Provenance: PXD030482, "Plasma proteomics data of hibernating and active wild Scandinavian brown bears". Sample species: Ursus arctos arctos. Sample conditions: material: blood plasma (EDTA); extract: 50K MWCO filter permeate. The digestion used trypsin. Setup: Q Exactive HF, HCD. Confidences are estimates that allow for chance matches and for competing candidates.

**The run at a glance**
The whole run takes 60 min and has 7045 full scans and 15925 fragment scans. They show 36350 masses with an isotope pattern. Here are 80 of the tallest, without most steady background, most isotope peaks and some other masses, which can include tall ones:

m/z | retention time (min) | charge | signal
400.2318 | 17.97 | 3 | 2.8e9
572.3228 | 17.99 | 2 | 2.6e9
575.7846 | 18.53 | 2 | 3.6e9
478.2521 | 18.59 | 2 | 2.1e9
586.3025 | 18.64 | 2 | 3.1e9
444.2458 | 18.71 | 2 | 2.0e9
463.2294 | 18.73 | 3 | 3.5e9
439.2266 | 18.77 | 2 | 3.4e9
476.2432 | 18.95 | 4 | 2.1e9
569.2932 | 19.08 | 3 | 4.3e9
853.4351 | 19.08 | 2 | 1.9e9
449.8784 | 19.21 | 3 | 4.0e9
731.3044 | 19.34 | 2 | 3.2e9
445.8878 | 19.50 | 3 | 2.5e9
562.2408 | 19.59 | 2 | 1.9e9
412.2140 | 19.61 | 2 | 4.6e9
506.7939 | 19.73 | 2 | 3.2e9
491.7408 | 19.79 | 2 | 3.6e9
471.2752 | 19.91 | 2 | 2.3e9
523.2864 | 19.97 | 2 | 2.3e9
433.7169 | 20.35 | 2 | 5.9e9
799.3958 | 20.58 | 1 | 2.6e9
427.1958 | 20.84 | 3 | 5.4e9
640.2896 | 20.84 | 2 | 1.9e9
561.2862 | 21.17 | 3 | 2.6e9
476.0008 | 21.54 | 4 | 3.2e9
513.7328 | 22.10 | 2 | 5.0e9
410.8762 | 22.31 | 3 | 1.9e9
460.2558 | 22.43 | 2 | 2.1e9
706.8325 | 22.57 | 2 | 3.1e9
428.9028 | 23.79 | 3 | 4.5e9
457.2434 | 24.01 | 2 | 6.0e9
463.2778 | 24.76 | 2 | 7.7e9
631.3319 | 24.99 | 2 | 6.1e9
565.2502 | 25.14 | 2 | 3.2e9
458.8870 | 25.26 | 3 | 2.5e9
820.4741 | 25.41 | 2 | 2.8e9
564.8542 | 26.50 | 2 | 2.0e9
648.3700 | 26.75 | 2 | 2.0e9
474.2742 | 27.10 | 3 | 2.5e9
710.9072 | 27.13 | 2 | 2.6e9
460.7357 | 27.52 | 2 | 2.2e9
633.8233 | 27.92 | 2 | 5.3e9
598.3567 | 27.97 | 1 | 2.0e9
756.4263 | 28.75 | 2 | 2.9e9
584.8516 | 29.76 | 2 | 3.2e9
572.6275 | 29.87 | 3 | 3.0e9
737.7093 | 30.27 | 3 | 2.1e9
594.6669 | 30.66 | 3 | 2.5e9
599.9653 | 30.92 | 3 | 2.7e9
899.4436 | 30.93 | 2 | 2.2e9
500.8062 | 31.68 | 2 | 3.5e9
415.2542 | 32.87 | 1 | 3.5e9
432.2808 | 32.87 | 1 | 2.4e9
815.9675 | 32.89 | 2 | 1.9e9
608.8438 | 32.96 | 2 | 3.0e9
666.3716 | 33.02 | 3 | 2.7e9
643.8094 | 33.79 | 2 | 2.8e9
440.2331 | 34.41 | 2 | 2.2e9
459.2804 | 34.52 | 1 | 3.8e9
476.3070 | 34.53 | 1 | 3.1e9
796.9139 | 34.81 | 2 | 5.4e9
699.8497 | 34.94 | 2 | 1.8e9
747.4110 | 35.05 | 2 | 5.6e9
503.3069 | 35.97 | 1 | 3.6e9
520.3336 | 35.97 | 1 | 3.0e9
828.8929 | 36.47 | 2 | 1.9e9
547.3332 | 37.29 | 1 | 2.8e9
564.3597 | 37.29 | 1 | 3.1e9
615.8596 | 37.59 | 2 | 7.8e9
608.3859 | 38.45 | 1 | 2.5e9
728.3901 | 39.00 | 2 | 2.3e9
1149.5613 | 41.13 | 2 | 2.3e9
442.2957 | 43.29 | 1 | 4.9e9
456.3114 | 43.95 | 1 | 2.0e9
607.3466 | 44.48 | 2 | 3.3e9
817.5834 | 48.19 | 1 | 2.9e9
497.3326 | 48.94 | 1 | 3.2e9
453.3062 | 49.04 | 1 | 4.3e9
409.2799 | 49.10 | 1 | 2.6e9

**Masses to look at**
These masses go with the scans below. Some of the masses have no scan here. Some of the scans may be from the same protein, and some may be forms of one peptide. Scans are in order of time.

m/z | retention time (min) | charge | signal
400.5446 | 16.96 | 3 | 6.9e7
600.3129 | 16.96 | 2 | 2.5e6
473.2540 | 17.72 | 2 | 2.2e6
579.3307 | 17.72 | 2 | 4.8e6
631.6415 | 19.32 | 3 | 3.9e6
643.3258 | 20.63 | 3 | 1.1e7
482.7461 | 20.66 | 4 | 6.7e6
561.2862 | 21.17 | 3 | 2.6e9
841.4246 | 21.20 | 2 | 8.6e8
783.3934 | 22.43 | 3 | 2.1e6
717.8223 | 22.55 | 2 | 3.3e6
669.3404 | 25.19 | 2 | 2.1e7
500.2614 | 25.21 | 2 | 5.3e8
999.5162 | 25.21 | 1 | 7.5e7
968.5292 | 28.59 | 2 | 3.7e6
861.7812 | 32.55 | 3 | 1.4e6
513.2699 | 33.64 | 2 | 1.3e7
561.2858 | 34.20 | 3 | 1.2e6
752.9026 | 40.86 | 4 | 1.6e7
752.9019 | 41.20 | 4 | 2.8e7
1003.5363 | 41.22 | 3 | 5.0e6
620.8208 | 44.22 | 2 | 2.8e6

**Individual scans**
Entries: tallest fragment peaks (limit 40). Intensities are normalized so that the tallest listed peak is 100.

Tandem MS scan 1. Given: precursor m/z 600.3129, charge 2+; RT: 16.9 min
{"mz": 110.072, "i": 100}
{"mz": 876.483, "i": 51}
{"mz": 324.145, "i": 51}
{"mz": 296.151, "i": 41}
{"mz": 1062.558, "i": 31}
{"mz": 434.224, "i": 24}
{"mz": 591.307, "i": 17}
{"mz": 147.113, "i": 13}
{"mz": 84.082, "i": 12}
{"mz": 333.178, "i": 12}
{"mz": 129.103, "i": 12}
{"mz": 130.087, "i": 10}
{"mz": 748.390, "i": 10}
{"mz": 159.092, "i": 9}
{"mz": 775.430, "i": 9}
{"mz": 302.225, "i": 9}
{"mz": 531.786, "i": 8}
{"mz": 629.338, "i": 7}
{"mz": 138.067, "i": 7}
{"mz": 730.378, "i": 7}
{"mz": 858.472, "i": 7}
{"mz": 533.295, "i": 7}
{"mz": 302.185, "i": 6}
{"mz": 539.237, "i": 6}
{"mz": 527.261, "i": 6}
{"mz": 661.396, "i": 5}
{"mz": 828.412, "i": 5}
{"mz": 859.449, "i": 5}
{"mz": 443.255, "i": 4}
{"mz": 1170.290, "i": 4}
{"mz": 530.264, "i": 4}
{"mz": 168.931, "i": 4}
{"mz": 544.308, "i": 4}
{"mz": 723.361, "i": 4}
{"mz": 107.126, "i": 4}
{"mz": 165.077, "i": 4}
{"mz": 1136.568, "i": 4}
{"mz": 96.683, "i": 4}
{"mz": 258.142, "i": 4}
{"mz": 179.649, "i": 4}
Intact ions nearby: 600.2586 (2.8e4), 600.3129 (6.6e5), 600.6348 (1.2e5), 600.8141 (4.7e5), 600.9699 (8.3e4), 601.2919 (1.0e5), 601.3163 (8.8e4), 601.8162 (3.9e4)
Annotation: y1 (147.11); y3 (333.18); y4 (434.22); y5 (533.30); y6 (661.40); y7 (775.43); y8 (876.48); y9 (1062.56); y9^2 (531.79); b2 (324.15); b4 (539.24); b9^2 (527.26); y1-H2O (129.10); y1-NH3 (130.09); y2-H2O (258.14); y8-H2O (858.47); y8-NH3 (859.45); b6-H2O (748.39); a2 (296.15); p-H2O^2 (591.31); imm K-NH3 (84.08); imm H (110.07); imm W (159.09)
Peptide call: HWTNKVTGEK (confident)
From: Haptoglobin (A0A452S2W8, Ursus americanus)

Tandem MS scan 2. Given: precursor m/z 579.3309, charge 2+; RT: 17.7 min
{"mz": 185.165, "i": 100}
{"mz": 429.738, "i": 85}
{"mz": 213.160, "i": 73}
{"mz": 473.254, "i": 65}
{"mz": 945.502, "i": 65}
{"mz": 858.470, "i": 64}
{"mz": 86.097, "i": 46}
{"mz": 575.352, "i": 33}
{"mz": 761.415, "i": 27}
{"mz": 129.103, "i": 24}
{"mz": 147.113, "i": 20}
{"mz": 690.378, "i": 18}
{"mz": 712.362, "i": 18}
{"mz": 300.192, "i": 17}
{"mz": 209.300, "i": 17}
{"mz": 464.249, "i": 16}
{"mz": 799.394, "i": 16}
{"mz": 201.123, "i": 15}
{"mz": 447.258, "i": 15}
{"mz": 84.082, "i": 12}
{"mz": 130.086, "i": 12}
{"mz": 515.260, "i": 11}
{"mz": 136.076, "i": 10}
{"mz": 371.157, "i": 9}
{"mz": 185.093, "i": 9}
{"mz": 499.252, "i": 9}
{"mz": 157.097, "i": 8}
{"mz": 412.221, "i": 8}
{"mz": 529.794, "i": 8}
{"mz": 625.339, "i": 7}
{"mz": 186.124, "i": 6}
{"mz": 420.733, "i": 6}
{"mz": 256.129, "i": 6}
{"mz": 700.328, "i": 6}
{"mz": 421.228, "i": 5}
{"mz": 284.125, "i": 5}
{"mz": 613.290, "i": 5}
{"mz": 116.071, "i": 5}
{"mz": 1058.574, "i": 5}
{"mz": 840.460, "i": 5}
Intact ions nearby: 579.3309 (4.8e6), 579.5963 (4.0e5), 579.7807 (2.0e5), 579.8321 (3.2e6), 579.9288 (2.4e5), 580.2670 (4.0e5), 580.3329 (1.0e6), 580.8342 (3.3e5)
Annotation: y1 (147.11); y4 (447.26); y5 (575.35); y6 (690.38); y7 (761.42); y8 (858.47); y8^2 (429.74); y9 (945.50); y9^2 (473.25); y10^2 (529.79); b2 (213.16); b3 (300.19); y1-H2O (129.10); y1-NH3 (130.09); y8-H2O (840.46); y8-H2O^2 (420.73); y8-NH3^2 (421.23); y9-H2O^2 (464.25); a2 (185.17); internal-SP-CO (157.10); internal-SP (185.09); internal-LS (201.12); internal-SPA (256.13); internal-PAD (284.13); internal-SPAD (371.16); internal-PADK (412.22); internal-PADKS (499.25); internal-PADKSN (613.29); imm K-NH3 (84.08); imm L/I (86.10)
Peptide call: VLSPADKSNVK (confident)
From: Hemoglobin subunit alpha (HBA, P68235, Ursus maritimus) (or a close relative)

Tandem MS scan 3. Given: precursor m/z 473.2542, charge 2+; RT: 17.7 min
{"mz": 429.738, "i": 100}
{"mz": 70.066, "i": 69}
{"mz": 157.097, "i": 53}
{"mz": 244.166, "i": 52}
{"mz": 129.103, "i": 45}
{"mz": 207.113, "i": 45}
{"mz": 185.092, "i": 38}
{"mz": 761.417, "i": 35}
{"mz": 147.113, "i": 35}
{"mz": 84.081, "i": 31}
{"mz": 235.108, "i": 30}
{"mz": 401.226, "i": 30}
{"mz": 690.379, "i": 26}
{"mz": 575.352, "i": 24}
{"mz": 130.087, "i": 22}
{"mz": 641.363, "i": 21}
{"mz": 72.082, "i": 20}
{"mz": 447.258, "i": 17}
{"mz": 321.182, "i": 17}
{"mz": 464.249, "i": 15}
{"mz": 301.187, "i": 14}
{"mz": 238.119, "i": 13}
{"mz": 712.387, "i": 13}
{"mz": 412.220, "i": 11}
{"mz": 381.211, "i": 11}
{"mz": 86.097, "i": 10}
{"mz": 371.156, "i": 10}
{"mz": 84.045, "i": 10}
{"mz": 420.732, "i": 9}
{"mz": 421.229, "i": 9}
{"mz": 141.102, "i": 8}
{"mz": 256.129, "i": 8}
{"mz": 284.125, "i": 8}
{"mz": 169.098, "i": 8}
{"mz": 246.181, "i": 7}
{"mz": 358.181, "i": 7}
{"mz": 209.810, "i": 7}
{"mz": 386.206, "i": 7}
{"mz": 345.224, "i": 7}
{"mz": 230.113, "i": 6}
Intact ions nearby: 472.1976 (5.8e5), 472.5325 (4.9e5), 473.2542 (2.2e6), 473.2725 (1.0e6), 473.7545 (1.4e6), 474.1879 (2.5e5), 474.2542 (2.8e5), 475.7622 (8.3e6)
Against scan 2, this peptide measures about 212.15 Da lighter. The two peak together, so the shorter may have broken off the longer in the ion source. Recurring here: scan 2's y1, y4, y5, y6, y7 and y8^2.
Annotation: y1 (147.11); y2 (246.18); y4 (447.26); y5 (575.35); y6 (690.38); y7 (761.42); y7^2 (381.21); y8^2 (429.74); b2 (185.09); b3 (256.13); b4 (371.16); y1-H2O (129.10); y1-NH3 (130.09); y8-H2O^2 (420.73); y8-NH3^2 (421.23); b3-H2O (238.12); a2 (157.10); p-H2O^2 (464.25); internal-PA-CO (141.10); internal-PA (169.10); internal-PAD (284.13); internal-PADK (412.22); imm P (70.07); imm V (72.08); imm K-NH3 (84.08)
Peptide call: SPADKSNVK (confident)
From: Hemoglobin subunit alpha (HBA, P68235, Ursus maritimus) (or a close relative)

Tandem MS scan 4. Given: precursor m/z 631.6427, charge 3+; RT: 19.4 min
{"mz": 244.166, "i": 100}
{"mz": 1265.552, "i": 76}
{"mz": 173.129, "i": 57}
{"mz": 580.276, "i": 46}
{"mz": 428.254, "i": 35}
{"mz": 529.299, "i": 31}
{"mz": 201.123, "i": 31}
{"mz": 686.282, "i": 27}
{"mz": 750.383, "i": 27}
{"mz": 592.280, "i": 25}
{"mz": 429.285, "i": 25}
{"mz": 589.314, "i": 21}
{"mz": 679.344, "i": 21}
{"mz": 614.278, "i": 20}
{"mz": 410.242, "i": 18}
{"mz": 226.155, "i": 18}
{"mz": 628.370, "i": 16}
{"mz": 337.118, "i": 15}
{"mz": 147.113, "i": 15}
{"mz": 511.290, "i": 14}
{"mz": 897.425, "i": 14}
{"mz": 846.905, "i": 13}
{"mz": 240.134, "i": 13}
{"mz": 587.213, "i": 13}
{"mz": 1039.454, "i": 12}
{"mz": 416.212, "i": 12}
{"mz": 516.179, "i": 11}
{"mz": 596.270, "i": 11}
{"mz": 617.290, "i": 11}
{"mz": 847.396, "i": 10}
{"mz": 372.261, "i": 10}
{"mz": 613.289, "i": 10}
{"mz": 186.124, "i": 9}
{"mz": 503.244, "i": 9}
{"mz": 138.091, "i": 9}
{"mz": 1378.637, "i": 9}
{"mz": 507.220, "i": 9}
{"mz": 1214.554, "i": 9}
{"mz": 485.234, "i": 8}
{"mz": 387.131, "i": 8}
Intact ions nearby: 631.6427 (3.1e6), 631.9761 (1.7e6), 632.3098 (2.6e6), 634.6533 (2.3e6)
Annotation: y1 (147.11); y2 (244.17); y3 (372.26); y4 (429.29); y5 (580.28); y6 (679.34); y7 (750.38); y9 (1039.45); y11 (1265.55); y12 (1378.64); y15^2 (846.91); y16^2 (897.43); b2 (201.12); b6 (628.37); y2-H2O (226.16); b3-H2O (240.13); a2 (173.13); internal-GK (186.12); internal-C(triox)GK (337.12); internal-PEC(cam) (387.13); internal-TGEK (416.21); internal-GEKL (428.25); internal-PEC(cam)E (516.18); internal-PEC(cam)EA (587.21); internal-PEC(cam)EAV (686.28)
Peptide call: VTGEKLPEC(cam)EAVC(triox)GKPK (probable)
From: Haptoglobin (A0A452S2W8, Ursus americanus)

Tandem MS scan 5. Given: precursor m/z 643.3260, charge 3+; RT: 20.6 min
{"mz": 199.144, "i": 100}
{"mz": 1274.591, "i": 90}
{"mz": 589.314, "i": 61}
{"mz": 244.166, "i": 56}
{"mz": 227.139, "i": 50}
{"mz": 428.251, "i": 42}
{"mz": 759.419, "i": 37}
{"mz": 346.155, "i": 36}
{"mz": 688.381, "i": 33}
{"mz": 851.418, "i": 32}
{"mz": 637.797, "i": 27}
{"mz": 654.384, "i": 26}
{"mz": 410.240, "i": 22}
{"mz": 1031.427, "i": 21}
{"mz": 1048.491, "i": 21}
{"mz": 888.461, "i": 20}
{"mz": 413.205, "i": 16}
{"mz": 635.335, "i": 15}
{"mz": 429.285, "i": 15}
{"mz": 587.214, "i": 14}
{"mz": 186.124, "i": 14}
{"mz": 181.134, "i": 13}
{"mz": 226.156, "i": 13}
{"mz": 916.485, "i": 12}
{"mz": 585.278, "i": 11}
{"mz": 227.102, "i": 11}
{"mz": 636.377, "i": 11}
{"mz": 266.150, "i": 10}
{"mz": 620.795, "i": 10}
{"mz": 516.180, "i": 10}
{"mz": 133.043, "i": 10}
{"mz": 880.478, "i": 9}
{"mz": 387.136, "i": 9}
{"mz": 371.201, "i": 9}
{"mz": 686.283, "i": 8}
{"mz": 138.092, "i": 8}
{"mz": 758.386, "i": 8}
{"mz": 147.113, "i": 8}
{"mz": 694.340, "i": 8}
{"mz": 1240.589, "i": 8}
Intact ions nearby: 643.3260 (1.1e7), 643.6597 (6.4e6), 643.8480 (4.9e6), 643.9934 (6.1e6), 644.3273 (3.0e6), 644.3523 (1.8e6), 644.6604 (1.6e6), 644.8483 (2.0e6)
Against scan 4, the neutral mass is about 35.05 Da heavier. Shared peaks include that scan's y1, y2 and y4.
Annotation: y1 (147.11); y2 (244.17); y4 (429.29); y5 (589.31); y6 (688.38); y7 (759.42); y8 (888.46); y9 (1048.49); y11 (1274.59); y11^2 (637.80); y12^2 (694.34); y13^2 (758.39); y15^2 (851.42); b2 (227.14); b4 (413.21); b6 (654.38); b8 (880.48); b10^2 (585.28); b11 (1240.59); b11^2 (620.80); y2-H2O (226.16); b3-H2O (266.15); b6-H2O (636.38); a2 (199.14); internal-GK (186.12); internal-PE (227.10); internal-C(cam)GK (346.16); internal-PEC(cam) (387.14); internal-GEKL (428.25); internal-PEC(cam)E (516.18); internal-PEC(cam)EA (587.21); internal-PEC(cam)EAV (686.28); imm C(cam) (133.04)
Peptide call: (+26)-VTGEKLPEC(cam)EAVC(cam)GKPK (probable)
From: Haptoglobin (A0A452S2W8, Ursus americanus)

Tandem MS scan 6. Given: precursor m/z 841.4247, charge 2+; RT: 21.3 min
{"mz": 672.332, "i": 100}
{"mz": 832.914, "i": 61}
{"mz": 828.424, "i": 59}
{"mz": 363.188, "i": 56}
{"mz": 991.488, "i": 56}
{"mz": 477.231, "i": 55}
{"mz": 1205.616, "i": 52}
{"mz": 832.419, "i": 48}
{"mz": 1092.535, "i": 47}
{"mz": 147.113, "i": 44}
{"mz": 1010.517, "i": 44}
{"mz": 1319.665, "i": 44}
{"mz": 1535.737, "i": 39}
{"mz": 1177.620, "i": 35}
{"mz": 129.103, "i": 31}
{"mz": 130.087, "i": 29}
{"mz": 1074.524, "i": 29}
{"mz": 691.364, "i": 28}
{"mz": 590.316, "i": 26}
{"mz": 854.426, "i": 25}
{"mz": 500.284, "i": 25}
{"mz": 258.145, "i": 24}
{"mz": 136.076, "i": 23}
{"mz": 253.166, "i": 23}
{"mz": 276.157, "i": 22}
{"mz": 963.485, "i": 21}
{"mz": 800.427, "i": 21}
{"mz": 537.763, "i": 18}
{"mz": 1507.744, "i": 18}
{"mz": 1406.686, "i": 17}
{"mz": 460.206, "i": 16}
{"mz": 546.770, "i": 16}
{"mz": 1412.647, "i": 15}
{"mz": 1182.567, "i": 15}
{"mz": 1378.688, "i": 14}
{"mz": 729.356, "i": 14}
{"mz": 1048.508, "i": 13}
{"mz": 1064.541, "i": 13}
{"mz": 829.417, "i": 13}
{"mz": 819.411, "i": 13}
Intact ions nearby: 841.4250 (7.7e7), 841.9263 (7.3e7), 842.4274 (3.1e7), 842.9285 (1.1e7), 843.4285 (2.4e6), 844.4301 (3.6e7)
Annotation: y1 (147.11); y2 (276.16); y3 (363.19); y4 (477.23); y5 (590.32); y6 (691.36); y7 (854.43); y9 (1010.52); y11 (1182.57); y13 (1412.65); b4 (500.28); b6 (672.33); b7 (729.36); b8 (828.42); b9 (991.49); b10 (1092.54); b10^2 (546.77); b11 (1205.62); b12 (1319.67); b13 (1406.69); b14 (1535.74); y1-H2O (129.10); y1-NH3 (130.09); y2-H2O (258.15); y4-NH3 (460.21); b2-NH3 (253.17); b10-H2O (1074.52); b10-H2O^2 (537.76); a8 (800.43); a9 (963.49); a10 (1064.54); a11 (1177.62); a14 (1507.74); p-H2O^2 (832.42); p-NH3^2 (832.91); imm Y (136.08)
Peptide call: LRTEGDGVYTLNSEK (confident)
From: Haptoglobin (A0A452S2W8, Ursus americanus)

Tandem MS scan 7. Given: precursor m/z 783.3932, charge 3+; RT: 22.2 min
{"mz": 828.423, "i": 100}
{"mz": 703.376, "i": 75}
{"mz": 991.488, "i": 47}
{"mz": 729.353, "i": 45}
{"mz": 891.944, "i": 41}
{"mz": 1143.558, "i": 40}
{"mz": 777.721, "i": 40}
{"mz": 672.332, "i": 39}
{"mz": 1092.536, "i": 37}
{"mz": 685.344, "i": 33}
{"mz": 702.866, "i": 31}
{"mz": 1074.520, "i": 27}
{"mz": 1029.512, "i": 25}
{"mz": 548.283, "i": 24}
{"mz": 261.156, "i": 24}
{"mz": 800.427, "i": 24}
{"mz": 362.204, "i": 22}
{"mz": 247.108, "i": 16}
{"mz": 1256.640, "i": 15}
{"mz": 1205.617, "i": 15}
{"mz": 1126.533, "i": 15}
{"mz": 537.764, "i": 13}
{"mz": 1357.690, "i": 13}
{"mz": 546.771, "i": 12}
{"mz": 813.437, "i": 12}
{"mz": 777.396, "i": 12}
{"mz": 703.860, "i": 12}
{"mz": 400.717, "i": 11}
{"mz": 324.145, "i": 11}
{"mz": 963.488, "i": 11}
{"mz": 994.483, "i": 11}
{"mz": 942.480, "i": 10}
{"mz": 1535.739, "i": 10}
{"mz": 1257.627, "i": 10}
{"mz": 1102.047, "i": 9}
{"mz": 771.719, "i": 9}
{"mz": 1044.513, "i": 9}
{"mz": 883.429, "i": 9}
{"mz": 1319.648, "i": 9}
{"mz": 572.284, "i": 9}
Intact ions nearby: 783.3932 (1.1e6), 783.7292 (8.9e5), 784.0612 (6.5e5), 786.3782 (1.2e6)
Relative to scan 6, this peptide measures about 666.32 Da heavier. The peaks in common include that scan's b6, b7, b8, b9, b10, b10^2, b11 and b14. Shifted by that mass: scan 6's y1 to 813.44 (y6 here), y2 to 942.48 (y7 here), y3 to 1029.51 (y8 here), y4 to 1143.56 (y9 here), y5 to 1256.64 (y10 here).
Annotation: y2 (261.16); y3 (362.20); y4 (548.28); y5 (685.34); y6 (813.44); y7 (942.48); y8 (1029.51); y9 (1143.56); y9^2 (572.28); y10 (1256.64); y11 (1357.69); b6 (672.33); b7 (729.35); b8 (828.42); b9 (991.49); b10 (1092.54); b10^2 (546.77); b11 (1205.62); b14 (1535.74); b18^2 (1044.51); y9-NH3 (1126.53); b10-H2O (1074.52); b10-H2O^2 (537.76); b16-H2O^2 (891.94); a8 (800.43); a9 (963.49); p-H2O^3 (777.40); p-NH3^3 (777.72); internal-HW (324.15)
Peptide call: LRTEGDGVYTLNSEKHWTNK (confident)
From: Haptoglobin (A0A452S2W8, Ursus americanus)

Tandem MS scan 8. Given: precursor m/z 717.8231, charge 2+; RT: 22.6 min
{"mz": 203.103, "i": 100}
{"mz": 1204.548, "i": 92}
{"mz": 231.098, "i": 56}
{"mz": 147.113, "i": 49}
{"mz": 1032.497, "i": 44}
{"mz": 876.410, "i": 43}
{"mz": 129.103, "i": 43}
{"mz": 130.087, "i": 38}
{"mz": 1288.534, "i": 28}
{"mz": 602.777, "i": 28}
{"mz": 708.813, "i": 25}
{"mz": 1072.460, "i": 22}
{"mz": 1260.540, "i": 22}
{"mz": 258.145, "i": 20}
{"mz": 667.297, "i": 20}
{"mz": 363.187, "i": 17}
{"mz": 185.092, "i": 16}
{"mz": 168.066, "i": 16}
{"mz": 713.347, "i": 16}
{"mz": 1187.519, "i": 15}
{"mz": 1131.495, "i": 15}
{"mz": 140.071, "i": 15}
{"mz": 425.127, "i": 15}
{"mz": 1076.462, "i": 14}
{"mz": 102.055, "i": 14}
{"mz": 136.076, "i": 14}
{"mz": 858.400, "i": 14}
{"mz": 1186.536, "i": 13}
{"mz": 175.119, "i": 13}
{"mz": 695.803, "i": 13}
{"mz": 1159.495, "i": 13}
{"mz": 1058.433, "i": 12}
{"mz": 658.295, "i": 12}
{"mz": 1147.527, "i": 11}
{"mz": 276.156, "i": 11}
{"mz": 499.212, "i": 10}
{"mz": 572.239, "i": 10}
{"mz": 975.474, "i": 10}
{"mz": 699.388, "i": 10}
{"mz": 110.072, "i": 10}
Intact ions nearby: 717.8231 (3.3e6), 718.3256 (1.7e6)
Annotation: nothing assigned
Peptide call: no confident match

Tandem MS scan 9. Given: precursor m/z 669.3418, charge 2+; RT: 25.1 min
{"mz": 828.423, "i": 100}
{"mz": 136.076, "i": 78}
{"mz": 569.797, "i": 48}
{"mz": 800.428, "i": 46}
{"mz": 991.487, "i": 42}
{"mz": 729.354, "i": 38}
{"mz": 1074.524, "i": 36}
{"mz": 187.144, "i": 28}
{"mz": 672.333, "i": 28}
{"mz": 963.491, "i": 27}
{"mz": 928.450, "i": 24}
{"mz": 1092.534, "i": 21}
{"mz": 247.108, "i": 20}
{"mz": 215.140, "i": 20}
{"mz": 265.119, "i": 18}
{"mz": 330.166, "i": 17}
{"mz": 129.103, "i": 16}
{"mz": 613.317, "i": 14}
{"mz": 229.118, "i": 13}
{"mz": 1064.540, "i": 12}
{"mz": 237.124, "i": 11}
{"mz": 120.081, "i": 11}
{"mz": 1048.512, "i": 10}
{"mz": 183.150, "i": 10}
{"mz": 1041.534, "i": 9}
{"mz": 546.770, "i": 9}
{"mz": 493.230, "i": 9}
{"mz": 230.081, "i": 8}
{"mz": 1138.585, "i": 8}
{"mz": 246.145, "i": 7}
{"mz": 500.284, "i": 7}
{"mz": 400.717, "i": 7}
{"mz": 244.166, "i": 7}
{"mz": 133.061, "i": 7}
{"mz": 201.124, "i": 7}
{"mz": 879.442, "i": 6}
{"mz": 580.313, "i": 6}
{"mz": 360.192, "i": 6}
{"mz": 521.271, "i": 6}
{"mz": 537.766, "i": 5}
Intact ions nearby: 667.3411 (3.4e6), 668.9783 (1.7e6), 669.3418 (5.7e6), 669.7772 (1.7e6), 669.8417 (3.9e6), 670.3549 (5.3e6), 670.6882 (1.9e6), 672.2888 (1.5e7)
Compared with scan 6, the neutral mass is about 344.17 Da lighter. Recurring here: that scan's b4, b6, b7, b8, b9, b10 and b10^2. Shifted by that mass: that scan's y4 to 133.06 (y1 here), y5 to 246.15 (y2 here).
Annotation: y1 (133.06); y2 (246.15); b4 (500.28); b6 (672.33); b7 (729.35); b8 (828.42); b9 (991.49); b10 (1092.53); b10^2 (546.77); y2-NH3 (229.12); y3-NH3 (330.17); y4-NH3 (493.23); b10-H2O (1074.52); b10-H2O^2 (537.77); a8 (800.43); a9 (963.49); a10 (1064.54); internal-TL-CO (187.14); internal-TL (215.14); internal-YT-CO (237.12); internal-YT-H2O (247.11); internal-YT (265.12); imm Y (136.08)
Peptide call: LRTEGDGVYTLN (confident)
From: Haptoglobin (A0A452S2W8, Ursus americanus)

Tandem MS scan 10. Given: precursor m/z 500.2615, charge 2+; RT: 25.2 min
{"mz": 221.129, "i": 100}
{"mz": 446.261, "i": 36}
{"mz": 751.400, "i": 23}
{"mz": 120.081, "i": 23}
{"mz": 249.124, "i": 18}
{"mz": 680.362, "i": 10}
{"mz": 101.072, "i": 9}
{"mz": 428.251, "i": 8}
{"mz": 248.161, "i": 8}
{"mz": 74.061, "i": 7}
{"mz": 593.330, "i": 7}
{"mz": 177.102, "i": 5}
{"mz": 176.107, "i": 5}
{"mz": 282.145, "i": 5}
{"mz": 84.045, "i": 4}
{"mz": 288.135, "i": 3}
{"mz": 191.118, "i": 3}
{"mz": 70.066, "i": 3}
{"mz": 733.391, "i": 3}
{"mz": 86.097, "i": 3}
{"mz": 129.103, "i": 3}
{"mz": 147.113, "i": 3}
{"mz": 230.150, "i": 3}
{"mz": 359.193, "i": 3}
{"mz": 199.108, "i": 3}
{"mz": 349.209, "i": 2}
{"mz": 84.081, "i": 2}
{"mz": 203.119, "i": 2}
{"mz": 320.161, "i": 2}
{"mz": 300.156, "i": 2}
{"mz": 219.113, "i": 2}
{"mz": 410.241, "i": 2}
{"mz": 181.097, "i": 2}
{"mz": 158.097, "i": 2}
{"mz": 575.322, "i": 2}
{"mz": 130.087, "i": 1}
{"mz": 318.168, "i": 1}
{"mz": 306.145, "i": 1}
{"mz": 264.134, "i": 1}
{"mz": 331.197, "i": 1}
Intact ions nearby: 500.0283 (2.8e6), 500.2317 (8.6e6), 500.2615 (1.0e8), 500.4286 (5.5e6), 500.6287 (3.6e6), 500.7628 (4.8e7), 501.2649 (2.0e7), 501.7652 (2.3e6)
Annotation: y1 (147.11); y2 (248.16); y3 (349.21); y4 (446.26); y5 (593.33); y6 (680.36); y7 (751.40); b2 (249.12); b3 (320.16); y1-H2O (129.10); y1-NH3 (130.09); y2-H2O (230.15); y3-H2O (331.20); y4-H2O (428.25); y5-H2O (575.32); y7-H2O (733.39); a1 (74.06); a2 (221.13); internal-PT-H2O (181.10); internal-FA-CO (191.12); internal-PT (199.11); internal-FA (219.11); internal-PTT-H2O (282.15); internal-FAS-H2O (288.14); internal-PTT (300.16); internal-FAS (306.15); imm P (70.07); imm K-NH3 (84.08); imm F (120.08)
Peptide call: TFASFPTTK (confident)
From: Hemoglobin subunit alpha (HBA, P68235, Ursus maritimus) (or a close relative)

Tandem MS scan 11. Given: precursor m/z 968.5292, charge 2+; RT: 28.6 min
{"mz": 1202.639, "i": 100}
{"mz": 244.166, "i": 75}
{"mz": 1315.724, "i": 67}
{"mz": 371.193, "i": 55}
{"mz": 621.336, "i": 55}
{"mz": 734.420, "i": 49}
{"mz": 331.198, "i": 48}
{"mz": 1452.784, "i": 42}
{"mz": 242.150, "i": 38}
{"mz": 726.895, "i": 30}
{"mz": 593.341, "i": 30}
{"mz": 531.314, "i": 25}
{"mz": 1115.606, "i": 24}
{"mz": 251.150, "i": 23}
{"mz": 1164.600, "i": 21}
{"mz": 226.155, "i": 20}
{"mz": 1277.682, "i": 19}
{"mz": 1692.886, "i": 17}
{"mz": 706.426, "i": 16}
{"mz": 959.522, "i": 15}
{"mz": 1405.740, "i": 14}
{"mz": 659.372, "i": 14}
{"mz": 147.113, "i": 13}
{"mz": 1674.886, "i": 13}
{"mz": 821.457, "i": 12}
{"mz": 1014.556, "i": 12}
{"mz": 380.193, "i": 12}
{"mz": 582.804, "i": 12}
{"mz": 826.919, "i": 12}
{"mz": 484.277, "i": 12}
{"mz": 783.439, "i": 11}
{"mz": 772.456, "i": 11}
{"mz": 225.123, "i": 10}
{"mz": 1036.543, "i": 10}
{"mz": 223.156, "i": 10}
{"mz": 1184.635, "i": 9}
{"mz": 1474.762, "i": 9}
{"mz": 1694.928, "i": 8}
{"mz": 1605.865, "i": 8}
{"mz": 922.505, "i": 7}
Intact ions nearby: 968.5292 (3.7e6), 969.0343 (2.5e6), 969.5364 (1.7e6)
Annotation: y1 (147.11); y2 (244.17); y3 (331.20); y5 (531.31); y6 (659.37); y7 (772.46); y9 (1014.56); y10 (1115.61); y11 (1202.64); y12 (1315.72); y13 (1452.78); y13^2 (726.90); y14^2 (783.44); b2 (242.15); b3 (371.19); b4 (484.28); b5 (621.34); b6 (734.42); b7 (821.46); b8 (922.51); b9 (1036.54); b10 (1164.60); b10^2 (582.80); b11 (1277.68); b12 (1405.74); b14 (1605.87); b15 (1692.89); y2-H2O (226.16); y11-H2O (1184.64); b2-NH3 (225.12); b13-H2O (1474.76); b15-H2O (1674.89); a5 (593.34); a6 (706.43); p-H2O^2 (959.52); internal-LH-CO (223.16); internal-LH (251.15); internal-ELH (380.19)
Peptide call: LQELHLSTNQLQSLSPK (confident)
From: Leucine rich alpha-2-glycoprotein 1 (LRG1, A0A452RY42, Ursus americanus)

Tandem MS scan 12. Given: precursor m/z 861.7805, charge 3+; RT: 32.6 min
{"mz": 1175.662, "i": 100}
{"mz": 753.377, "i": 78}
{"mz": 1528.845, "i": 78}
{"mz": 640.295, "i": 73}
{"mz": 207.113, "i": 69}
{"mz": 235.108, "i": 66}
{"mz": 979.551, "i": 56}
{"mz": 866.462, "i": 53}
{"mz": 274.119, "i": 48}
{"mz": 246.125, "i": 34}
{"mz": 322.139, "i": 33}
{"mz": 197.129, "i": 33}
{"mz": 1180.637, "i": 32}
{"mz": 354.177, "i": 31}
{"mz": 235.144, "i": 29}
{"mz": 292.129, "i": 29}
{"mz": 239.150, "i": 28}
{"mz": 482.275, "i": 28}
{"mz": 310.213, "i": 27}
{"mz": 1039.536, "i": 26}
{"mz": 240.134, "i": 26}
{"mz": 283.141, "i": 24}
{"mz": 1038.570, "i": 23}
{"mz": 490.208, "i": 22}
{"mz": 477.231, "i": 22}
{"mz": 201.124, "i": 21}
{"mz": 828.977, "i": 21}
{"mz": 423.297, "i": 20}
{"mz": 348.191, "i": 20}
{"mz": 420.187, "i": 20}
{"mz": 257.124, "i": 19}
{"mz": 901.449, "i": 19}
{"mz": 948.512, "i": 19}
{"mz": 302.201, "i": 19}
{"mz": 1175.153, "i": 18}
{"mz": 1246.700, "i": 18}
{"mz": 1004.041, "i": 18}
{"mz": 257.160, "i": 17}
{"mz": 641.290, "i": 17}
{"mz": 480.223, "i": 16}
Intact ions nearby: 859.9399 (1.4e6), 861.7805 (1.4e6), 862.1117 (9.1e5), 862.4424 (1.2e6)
Annotation: y3 (348.19); y4 (477.23); y5 (640.30); y6 (753.38); y7 (866.46); y8 (979.55); y10 (1175.66); y11 (1246.70); y14 (1528.85); y15^2 (828.98); y18^2 (1038.57); b2 (235.11); b3 (322.14); y17-NH3^2 (948.51); b4-H2O (490.21); a2 (207.11); internal-PV (197.13); internal-SW-CO (246.13); internal-QQ (257.12); internal-QK (257.16); internal-SW (274.12); internal-PGQ (283.14); internal-YQ (292.13); internal-PVL (310.21); internal-PGQA (354.18); internal-YQQ (420.19); internal-PVLI (423.30); internal-QQKP (482.28)
Peptide call: YASWYQQKPGQAPVLIIYENSK (confident)
From: Ig-like domain-containing protein (A0A452SX96, Ursus maritimus)

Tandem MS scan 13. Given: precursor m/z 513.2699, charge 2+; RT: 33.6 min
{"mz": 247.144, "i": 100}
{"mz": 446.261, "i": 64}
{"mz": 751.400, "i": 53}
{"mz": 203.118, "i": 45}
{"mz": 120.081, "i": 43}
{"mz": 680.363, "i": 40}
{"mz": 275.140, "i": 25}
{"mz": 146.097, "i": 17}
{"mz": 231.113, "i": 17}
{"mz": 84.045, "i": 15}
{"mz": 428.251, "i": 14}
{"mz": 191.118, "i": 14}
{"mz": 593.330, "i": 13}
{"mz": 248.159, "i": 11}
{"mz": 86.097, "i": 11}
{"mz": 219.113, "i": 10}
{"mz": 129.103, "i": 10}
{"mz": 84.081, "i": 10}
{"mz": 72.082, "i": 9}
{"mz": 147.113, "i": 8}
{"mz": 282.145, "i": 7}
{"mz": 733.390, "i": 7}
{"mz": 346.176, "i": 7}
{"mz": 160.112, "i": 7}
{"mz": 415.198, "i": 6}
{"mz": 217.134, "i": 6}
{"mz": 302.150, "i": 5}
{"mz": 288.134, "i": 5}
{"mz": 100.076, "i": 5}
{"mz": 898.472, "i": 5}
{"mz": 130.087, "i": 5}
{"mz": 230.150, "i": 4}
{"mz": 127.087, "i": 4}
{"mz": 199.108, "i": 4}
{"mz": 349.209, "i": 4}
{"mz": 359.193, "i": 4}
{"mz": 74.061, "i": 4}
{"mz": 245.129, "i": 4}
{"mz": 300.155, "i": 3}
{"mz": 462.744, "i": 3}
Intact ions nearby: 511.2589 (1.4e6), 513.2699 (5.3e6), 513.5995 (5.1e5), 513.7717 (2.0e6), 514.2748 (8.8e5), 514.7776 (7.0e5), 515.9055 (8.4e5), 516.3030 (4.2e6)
Compared with scan 10, the neutral mass is about 26.02 Da heavier. Shared peaks include scan 10's y1, y2, y3, y4, y5, y6 and y7. Shifted by that mass: that scan's b2 to 275.14, b3 to 346.18.
Annotation: y1 (147.11); y2 (248.16); y3 (349.21); y4 (446.26); y5 (593.33); y6 (680.36); y7 (751.40); y8 (898.47); b2 (275.14); b3 (346.18); y1-H2O (129.10); y1-NH3 (130.09); y2-H2O (230.15); y4-H2O (428.25); y7-H2O (733.39); b4-H2O (415.20); a1 (100.08); a2 (247.14); internal-FA-CO (191.12); internal-PT (199.11); internal-FP-CO (217.13); internal-FA (219.11); internal-FP (245.13); internal-PTT-H2O (282.15); internal-PTT (300.16); imm T (74.06); imm K-NH3 (84.08); imm F (120.08)
Peptide call: (+26)-TFASFPTTK (probable)
From: Hemoglobin subunit alpha (HBA, P68235, Ursus maritimus) (or a close relative)

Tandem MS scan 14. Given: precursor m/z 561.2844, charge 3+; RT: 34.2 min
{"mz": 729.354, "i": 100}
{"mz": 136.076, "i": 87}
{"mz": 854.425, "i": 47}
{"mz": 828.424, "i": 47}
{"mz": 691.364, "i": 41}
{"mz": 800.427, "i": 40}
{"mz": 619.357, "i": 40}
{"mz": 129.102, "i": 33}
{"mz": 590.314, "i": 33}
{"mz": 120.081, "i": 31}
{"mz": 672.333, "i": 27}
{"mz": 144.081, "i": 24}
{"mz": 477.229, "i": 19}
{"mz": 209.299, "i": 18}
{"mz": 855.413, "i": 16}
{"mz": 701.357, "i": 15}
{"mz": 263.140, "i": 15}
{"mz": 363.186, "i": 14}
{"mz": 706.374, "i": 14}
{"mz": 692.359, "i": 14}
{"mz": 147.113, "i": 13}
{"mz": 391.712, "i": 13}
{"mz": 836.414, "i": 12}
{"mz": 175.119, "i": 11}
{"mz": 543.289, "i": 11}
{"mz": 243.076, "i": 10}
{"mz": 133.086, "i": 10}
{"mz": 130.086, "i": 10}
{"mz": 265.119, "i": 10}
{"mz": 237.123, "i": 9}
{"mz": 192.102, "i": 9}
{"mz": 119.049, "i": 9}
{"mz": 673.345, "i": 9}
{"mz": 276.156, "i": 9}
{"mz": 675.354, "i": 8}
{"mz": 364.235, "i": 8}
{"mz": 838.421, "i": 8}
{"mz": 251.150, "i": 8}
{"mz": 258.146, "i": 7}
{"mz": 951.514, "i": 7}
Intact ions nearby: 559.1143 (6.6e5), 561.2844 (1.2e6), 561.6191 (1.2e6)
Same neutral mass as scan 6, at another charge, but 13 min later. Shared peaks include that scan's b8, y1, y2, y3, y4, y5, y6 and y7.
Annotation: y1 (147.11); y2 (276.16); y3 (363.19); y4 (477.23); y5 (590.31); y6 (691.36); y7 (854.43); b6 (672.33); b7 (729.35); b8 (828.42); y1-H2O (129.10); y1-NH3 (130.09); y2-H2O (258.15); y6-H2O (673.35); y7-H2O (836.41); a7 (701.36); a8 (800.43); internal-YT-CO (237.12); internal-VY (263.14); internal-YT (265.12); imm Y (136.08)
Peptide call: LRTEGDGVYTLNSEK (confident)
From: Haptoglobin (A0A452S2W8, Ursus americanus)

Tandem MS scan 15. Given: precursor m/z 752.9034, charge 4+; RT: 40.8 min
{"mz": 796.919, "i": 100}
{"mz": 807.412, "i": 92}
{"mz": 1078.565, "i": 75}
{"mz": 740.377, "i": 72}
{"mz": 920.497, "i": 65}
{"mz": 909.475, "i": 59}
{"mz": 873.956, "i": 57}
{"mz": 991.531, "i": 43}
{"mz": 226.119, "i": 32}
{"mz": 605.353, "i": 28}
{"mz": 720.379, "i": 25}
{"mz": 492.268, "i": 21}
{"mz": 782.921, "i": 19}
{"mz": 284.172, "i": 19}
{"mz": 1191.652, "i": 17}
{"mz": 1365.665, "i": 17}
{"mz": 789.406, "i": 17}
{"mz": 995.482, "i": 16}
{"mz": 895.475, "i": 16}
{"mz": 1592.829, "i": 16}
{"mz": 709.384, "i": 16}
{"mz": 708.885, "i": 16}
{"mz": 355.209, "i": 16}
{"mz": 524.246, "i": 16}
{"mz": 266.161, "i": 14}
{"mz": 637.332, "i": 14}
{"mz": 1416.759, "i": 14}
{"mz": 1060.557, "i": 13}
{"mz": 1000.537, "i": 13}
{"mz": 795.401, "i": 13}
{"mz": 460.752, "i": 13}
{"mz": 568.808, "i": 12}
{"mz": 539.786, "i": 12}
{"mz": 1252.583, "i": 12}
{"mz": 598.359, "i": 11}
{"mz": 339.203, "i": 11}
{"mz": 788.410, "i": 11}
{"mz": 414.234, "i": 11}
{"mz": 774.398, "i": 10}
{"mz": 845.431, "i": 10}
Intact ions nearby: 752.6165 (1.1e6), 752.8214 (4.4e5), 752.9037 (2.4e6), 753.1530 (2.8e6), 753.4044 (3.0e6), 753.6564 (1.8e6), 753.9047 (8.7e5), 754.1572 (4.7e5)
Annotation: y2 (284.17); y3 (355.21); y4 (492.27); y5 (605.35); y6 (720.38); y7 (807.41); y8 (920.50); y8^2 (460.75); y9 (991.53); y10 (1078.57); y10^2 (539.79); y11 (1191.65); y14 (1416.76); y14^2 (708.89); b4 (414.23); b6 (598.36); b12^2 (568.81); b15^2 (740.38); b16 (1592.83); b16^2 (796.92); b18^2 (873.96); b19^2 (909.48); y2-H2O (266.16); y7-H2O (789.41); y10-H2O (1060.56); b16-NH3^2 (788.41); internal-PGA (226.12); internal-LPGA (339.20); y14^2 13C (709.38)
Peptide call: KVADALTTAAGHLDDLPGALSALSDLHAHK (confident)
From: Hemoglobin subunit alpha (HBA, P68235, Ursus maritimus) (or a close relative)

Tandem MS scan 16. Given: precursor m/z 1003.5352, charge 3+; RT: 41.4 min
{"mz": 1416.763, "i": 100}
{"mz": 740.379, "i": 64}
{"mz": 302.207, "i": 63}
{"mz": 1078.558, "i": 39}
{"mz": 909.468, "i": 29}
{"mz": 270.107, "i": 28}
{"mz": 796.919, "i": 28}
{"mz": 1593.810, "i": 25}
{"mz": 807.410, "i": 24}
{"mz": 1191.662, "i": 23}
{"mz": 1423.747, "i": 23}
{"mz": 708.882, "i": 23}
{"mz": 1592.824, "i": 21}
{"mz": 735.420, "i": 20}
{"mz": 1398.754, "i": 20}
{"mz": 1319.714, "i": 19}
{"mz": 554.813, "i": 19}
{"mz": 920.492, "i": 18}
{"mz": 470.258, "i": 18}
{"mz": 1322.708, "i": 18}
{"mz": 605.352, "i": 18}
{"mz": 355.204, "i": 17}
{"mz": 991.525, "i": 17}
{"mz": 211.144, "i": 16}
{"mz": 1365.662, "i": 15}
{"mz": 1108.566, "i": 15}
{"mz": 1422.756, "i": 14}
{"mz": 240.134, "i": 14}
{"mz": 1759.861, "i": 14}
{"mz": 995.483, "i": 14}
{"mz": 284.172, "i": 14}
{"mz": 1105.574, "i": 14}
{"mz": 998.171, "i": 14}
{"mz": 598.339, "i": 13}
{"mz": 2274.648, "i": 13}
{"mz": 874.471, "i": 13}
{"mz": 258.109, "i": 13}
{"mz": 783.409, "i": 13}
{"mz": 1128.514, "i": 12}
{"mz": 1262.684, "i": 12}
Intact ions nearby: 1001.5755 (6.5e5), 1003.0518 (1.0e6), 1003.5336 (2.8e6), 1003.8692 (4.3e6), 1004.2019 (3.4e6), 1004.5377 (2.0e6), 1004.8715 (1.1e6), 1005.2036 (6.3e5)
The same neutral mass as scan 15, at another charge. The peaks in common include scan 15's y5, y7, y8, y9, y10, y11, y14 and y14^2.
Annotation: y2 (284.17); y3 (355.20); y5 (605.35); y7 (807.41); y8 (920.49); y9 (991.53); y10 (1078.56); y11 (1191.66); y12 (1262.68); y13 (1319.71); y14 (1416.76); y14^2 (708.88); b15^2 (740.38); b16 (1592.82); b16^2 (796.92); b19^2 (909.47); y14-H2O (1398.75); b2-NH3 (211.14); b8-NH3 (783.41); b29-H2O^2 (1422.76); internal-ADA (258.11)
Peptide call: KVADALTTAAGHLDDLPGALSALSDLHAHK (probable)
From: Hemoglobin subunit alpha (HBA, P68235, Ursus maritimus) (or a close relative)

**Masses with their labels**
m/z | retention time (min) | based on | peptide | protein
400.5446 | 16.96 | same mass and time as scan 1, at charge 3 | HWTNKVTGEK | Haptoglobin (A0A452S2W8)
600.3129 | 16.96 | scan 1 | HWTNKVTGEK | Haptoglobin (A0A452S2W8)
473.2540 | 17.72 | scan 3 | SPADKSNVK | HBA (or a close relative)
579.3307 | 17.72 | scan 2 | VLSPADKSNVK | HBA (or a close relative)
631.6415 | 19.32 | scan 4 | VTGEKLPEC(cam)EAVC(triox)GKPK | Haptoglobin (A0A452S2W8)
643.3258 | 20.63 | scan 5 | (+26)-VTGEKLPEC(cam)EAVC(cam)GKPK | Haptoglobin (A0A452S2W8)
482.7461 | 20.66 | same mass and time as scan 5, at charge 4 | (+26)-VTGEKLPEC(cam)EAVC(cam)GKPK | Haptoglobin (A0A452S2W8)
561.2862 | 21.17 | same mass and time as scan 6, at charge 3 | LRTEGDGVYTLNSEK | Haptoglobin (A0A452S2W8)
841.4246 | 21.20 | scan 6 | LRTEGDGVYTLNSEK | Haptoglobin (A0A452S2W8)
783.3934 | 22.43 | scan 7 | LRTEGDGVYTLNSEKHWTNK | Haptoglobin (A0A452S2W8)
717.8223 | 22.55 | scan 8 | unlabelled | -
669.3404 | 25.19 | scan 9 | LRTEGDGVYTLN | Haptoglobin (A0A452S2W8)
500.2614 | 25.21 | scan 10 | TFASFPTTK | HBA (or a close relative)
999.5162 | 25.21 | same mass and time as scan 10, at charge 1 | TFASFPTTK | HBA (or a close relative)
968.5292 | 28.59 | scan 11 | LQELHLSTNQLQSLSPK | LRG1
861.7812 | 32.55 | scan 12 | YASWYQQKPGQAPVLIIYENSK | Ig-like domain-containing protein (A0A452SX96)
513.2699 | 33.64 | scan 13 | (+26)-TFASFPTTK | HBA (or a close relative)
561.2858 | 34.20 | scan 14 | LRTEGDGVYTLNSEK | Haptoglobin (A0A452S2W8)
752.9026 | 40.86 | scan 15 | KVADALTTAAGHLDDLPGALSALSDLHAHK | HBA (or a close relative)
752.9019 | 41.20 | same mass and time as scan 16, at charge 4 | KVADALTTAAGHLDDLPGALSALSDLHAHK | HBA (or a close relative)
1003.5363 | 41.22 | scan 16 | KVADALTTAAGHLDDLPGALSALSDLHAHK | HBA (or a close relative)
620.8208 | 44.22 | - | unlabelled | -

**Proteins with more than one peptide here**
- Scans 1, 4, 5, 6, 7, 9 and 14: 5 peptides of Haptoglobin (A0A452S2W8, Ursus americanus). These scans cover residues 57-93 of its 346 residues.
- Scans 2, 3, 10, 13, 15 and 16: 4 peptides of Hemoglobin subunit alpha (HBA, P68235, Ursus maritimus). These scans cover residues 2-12, 33-41 and 62-91 of its 142 residues.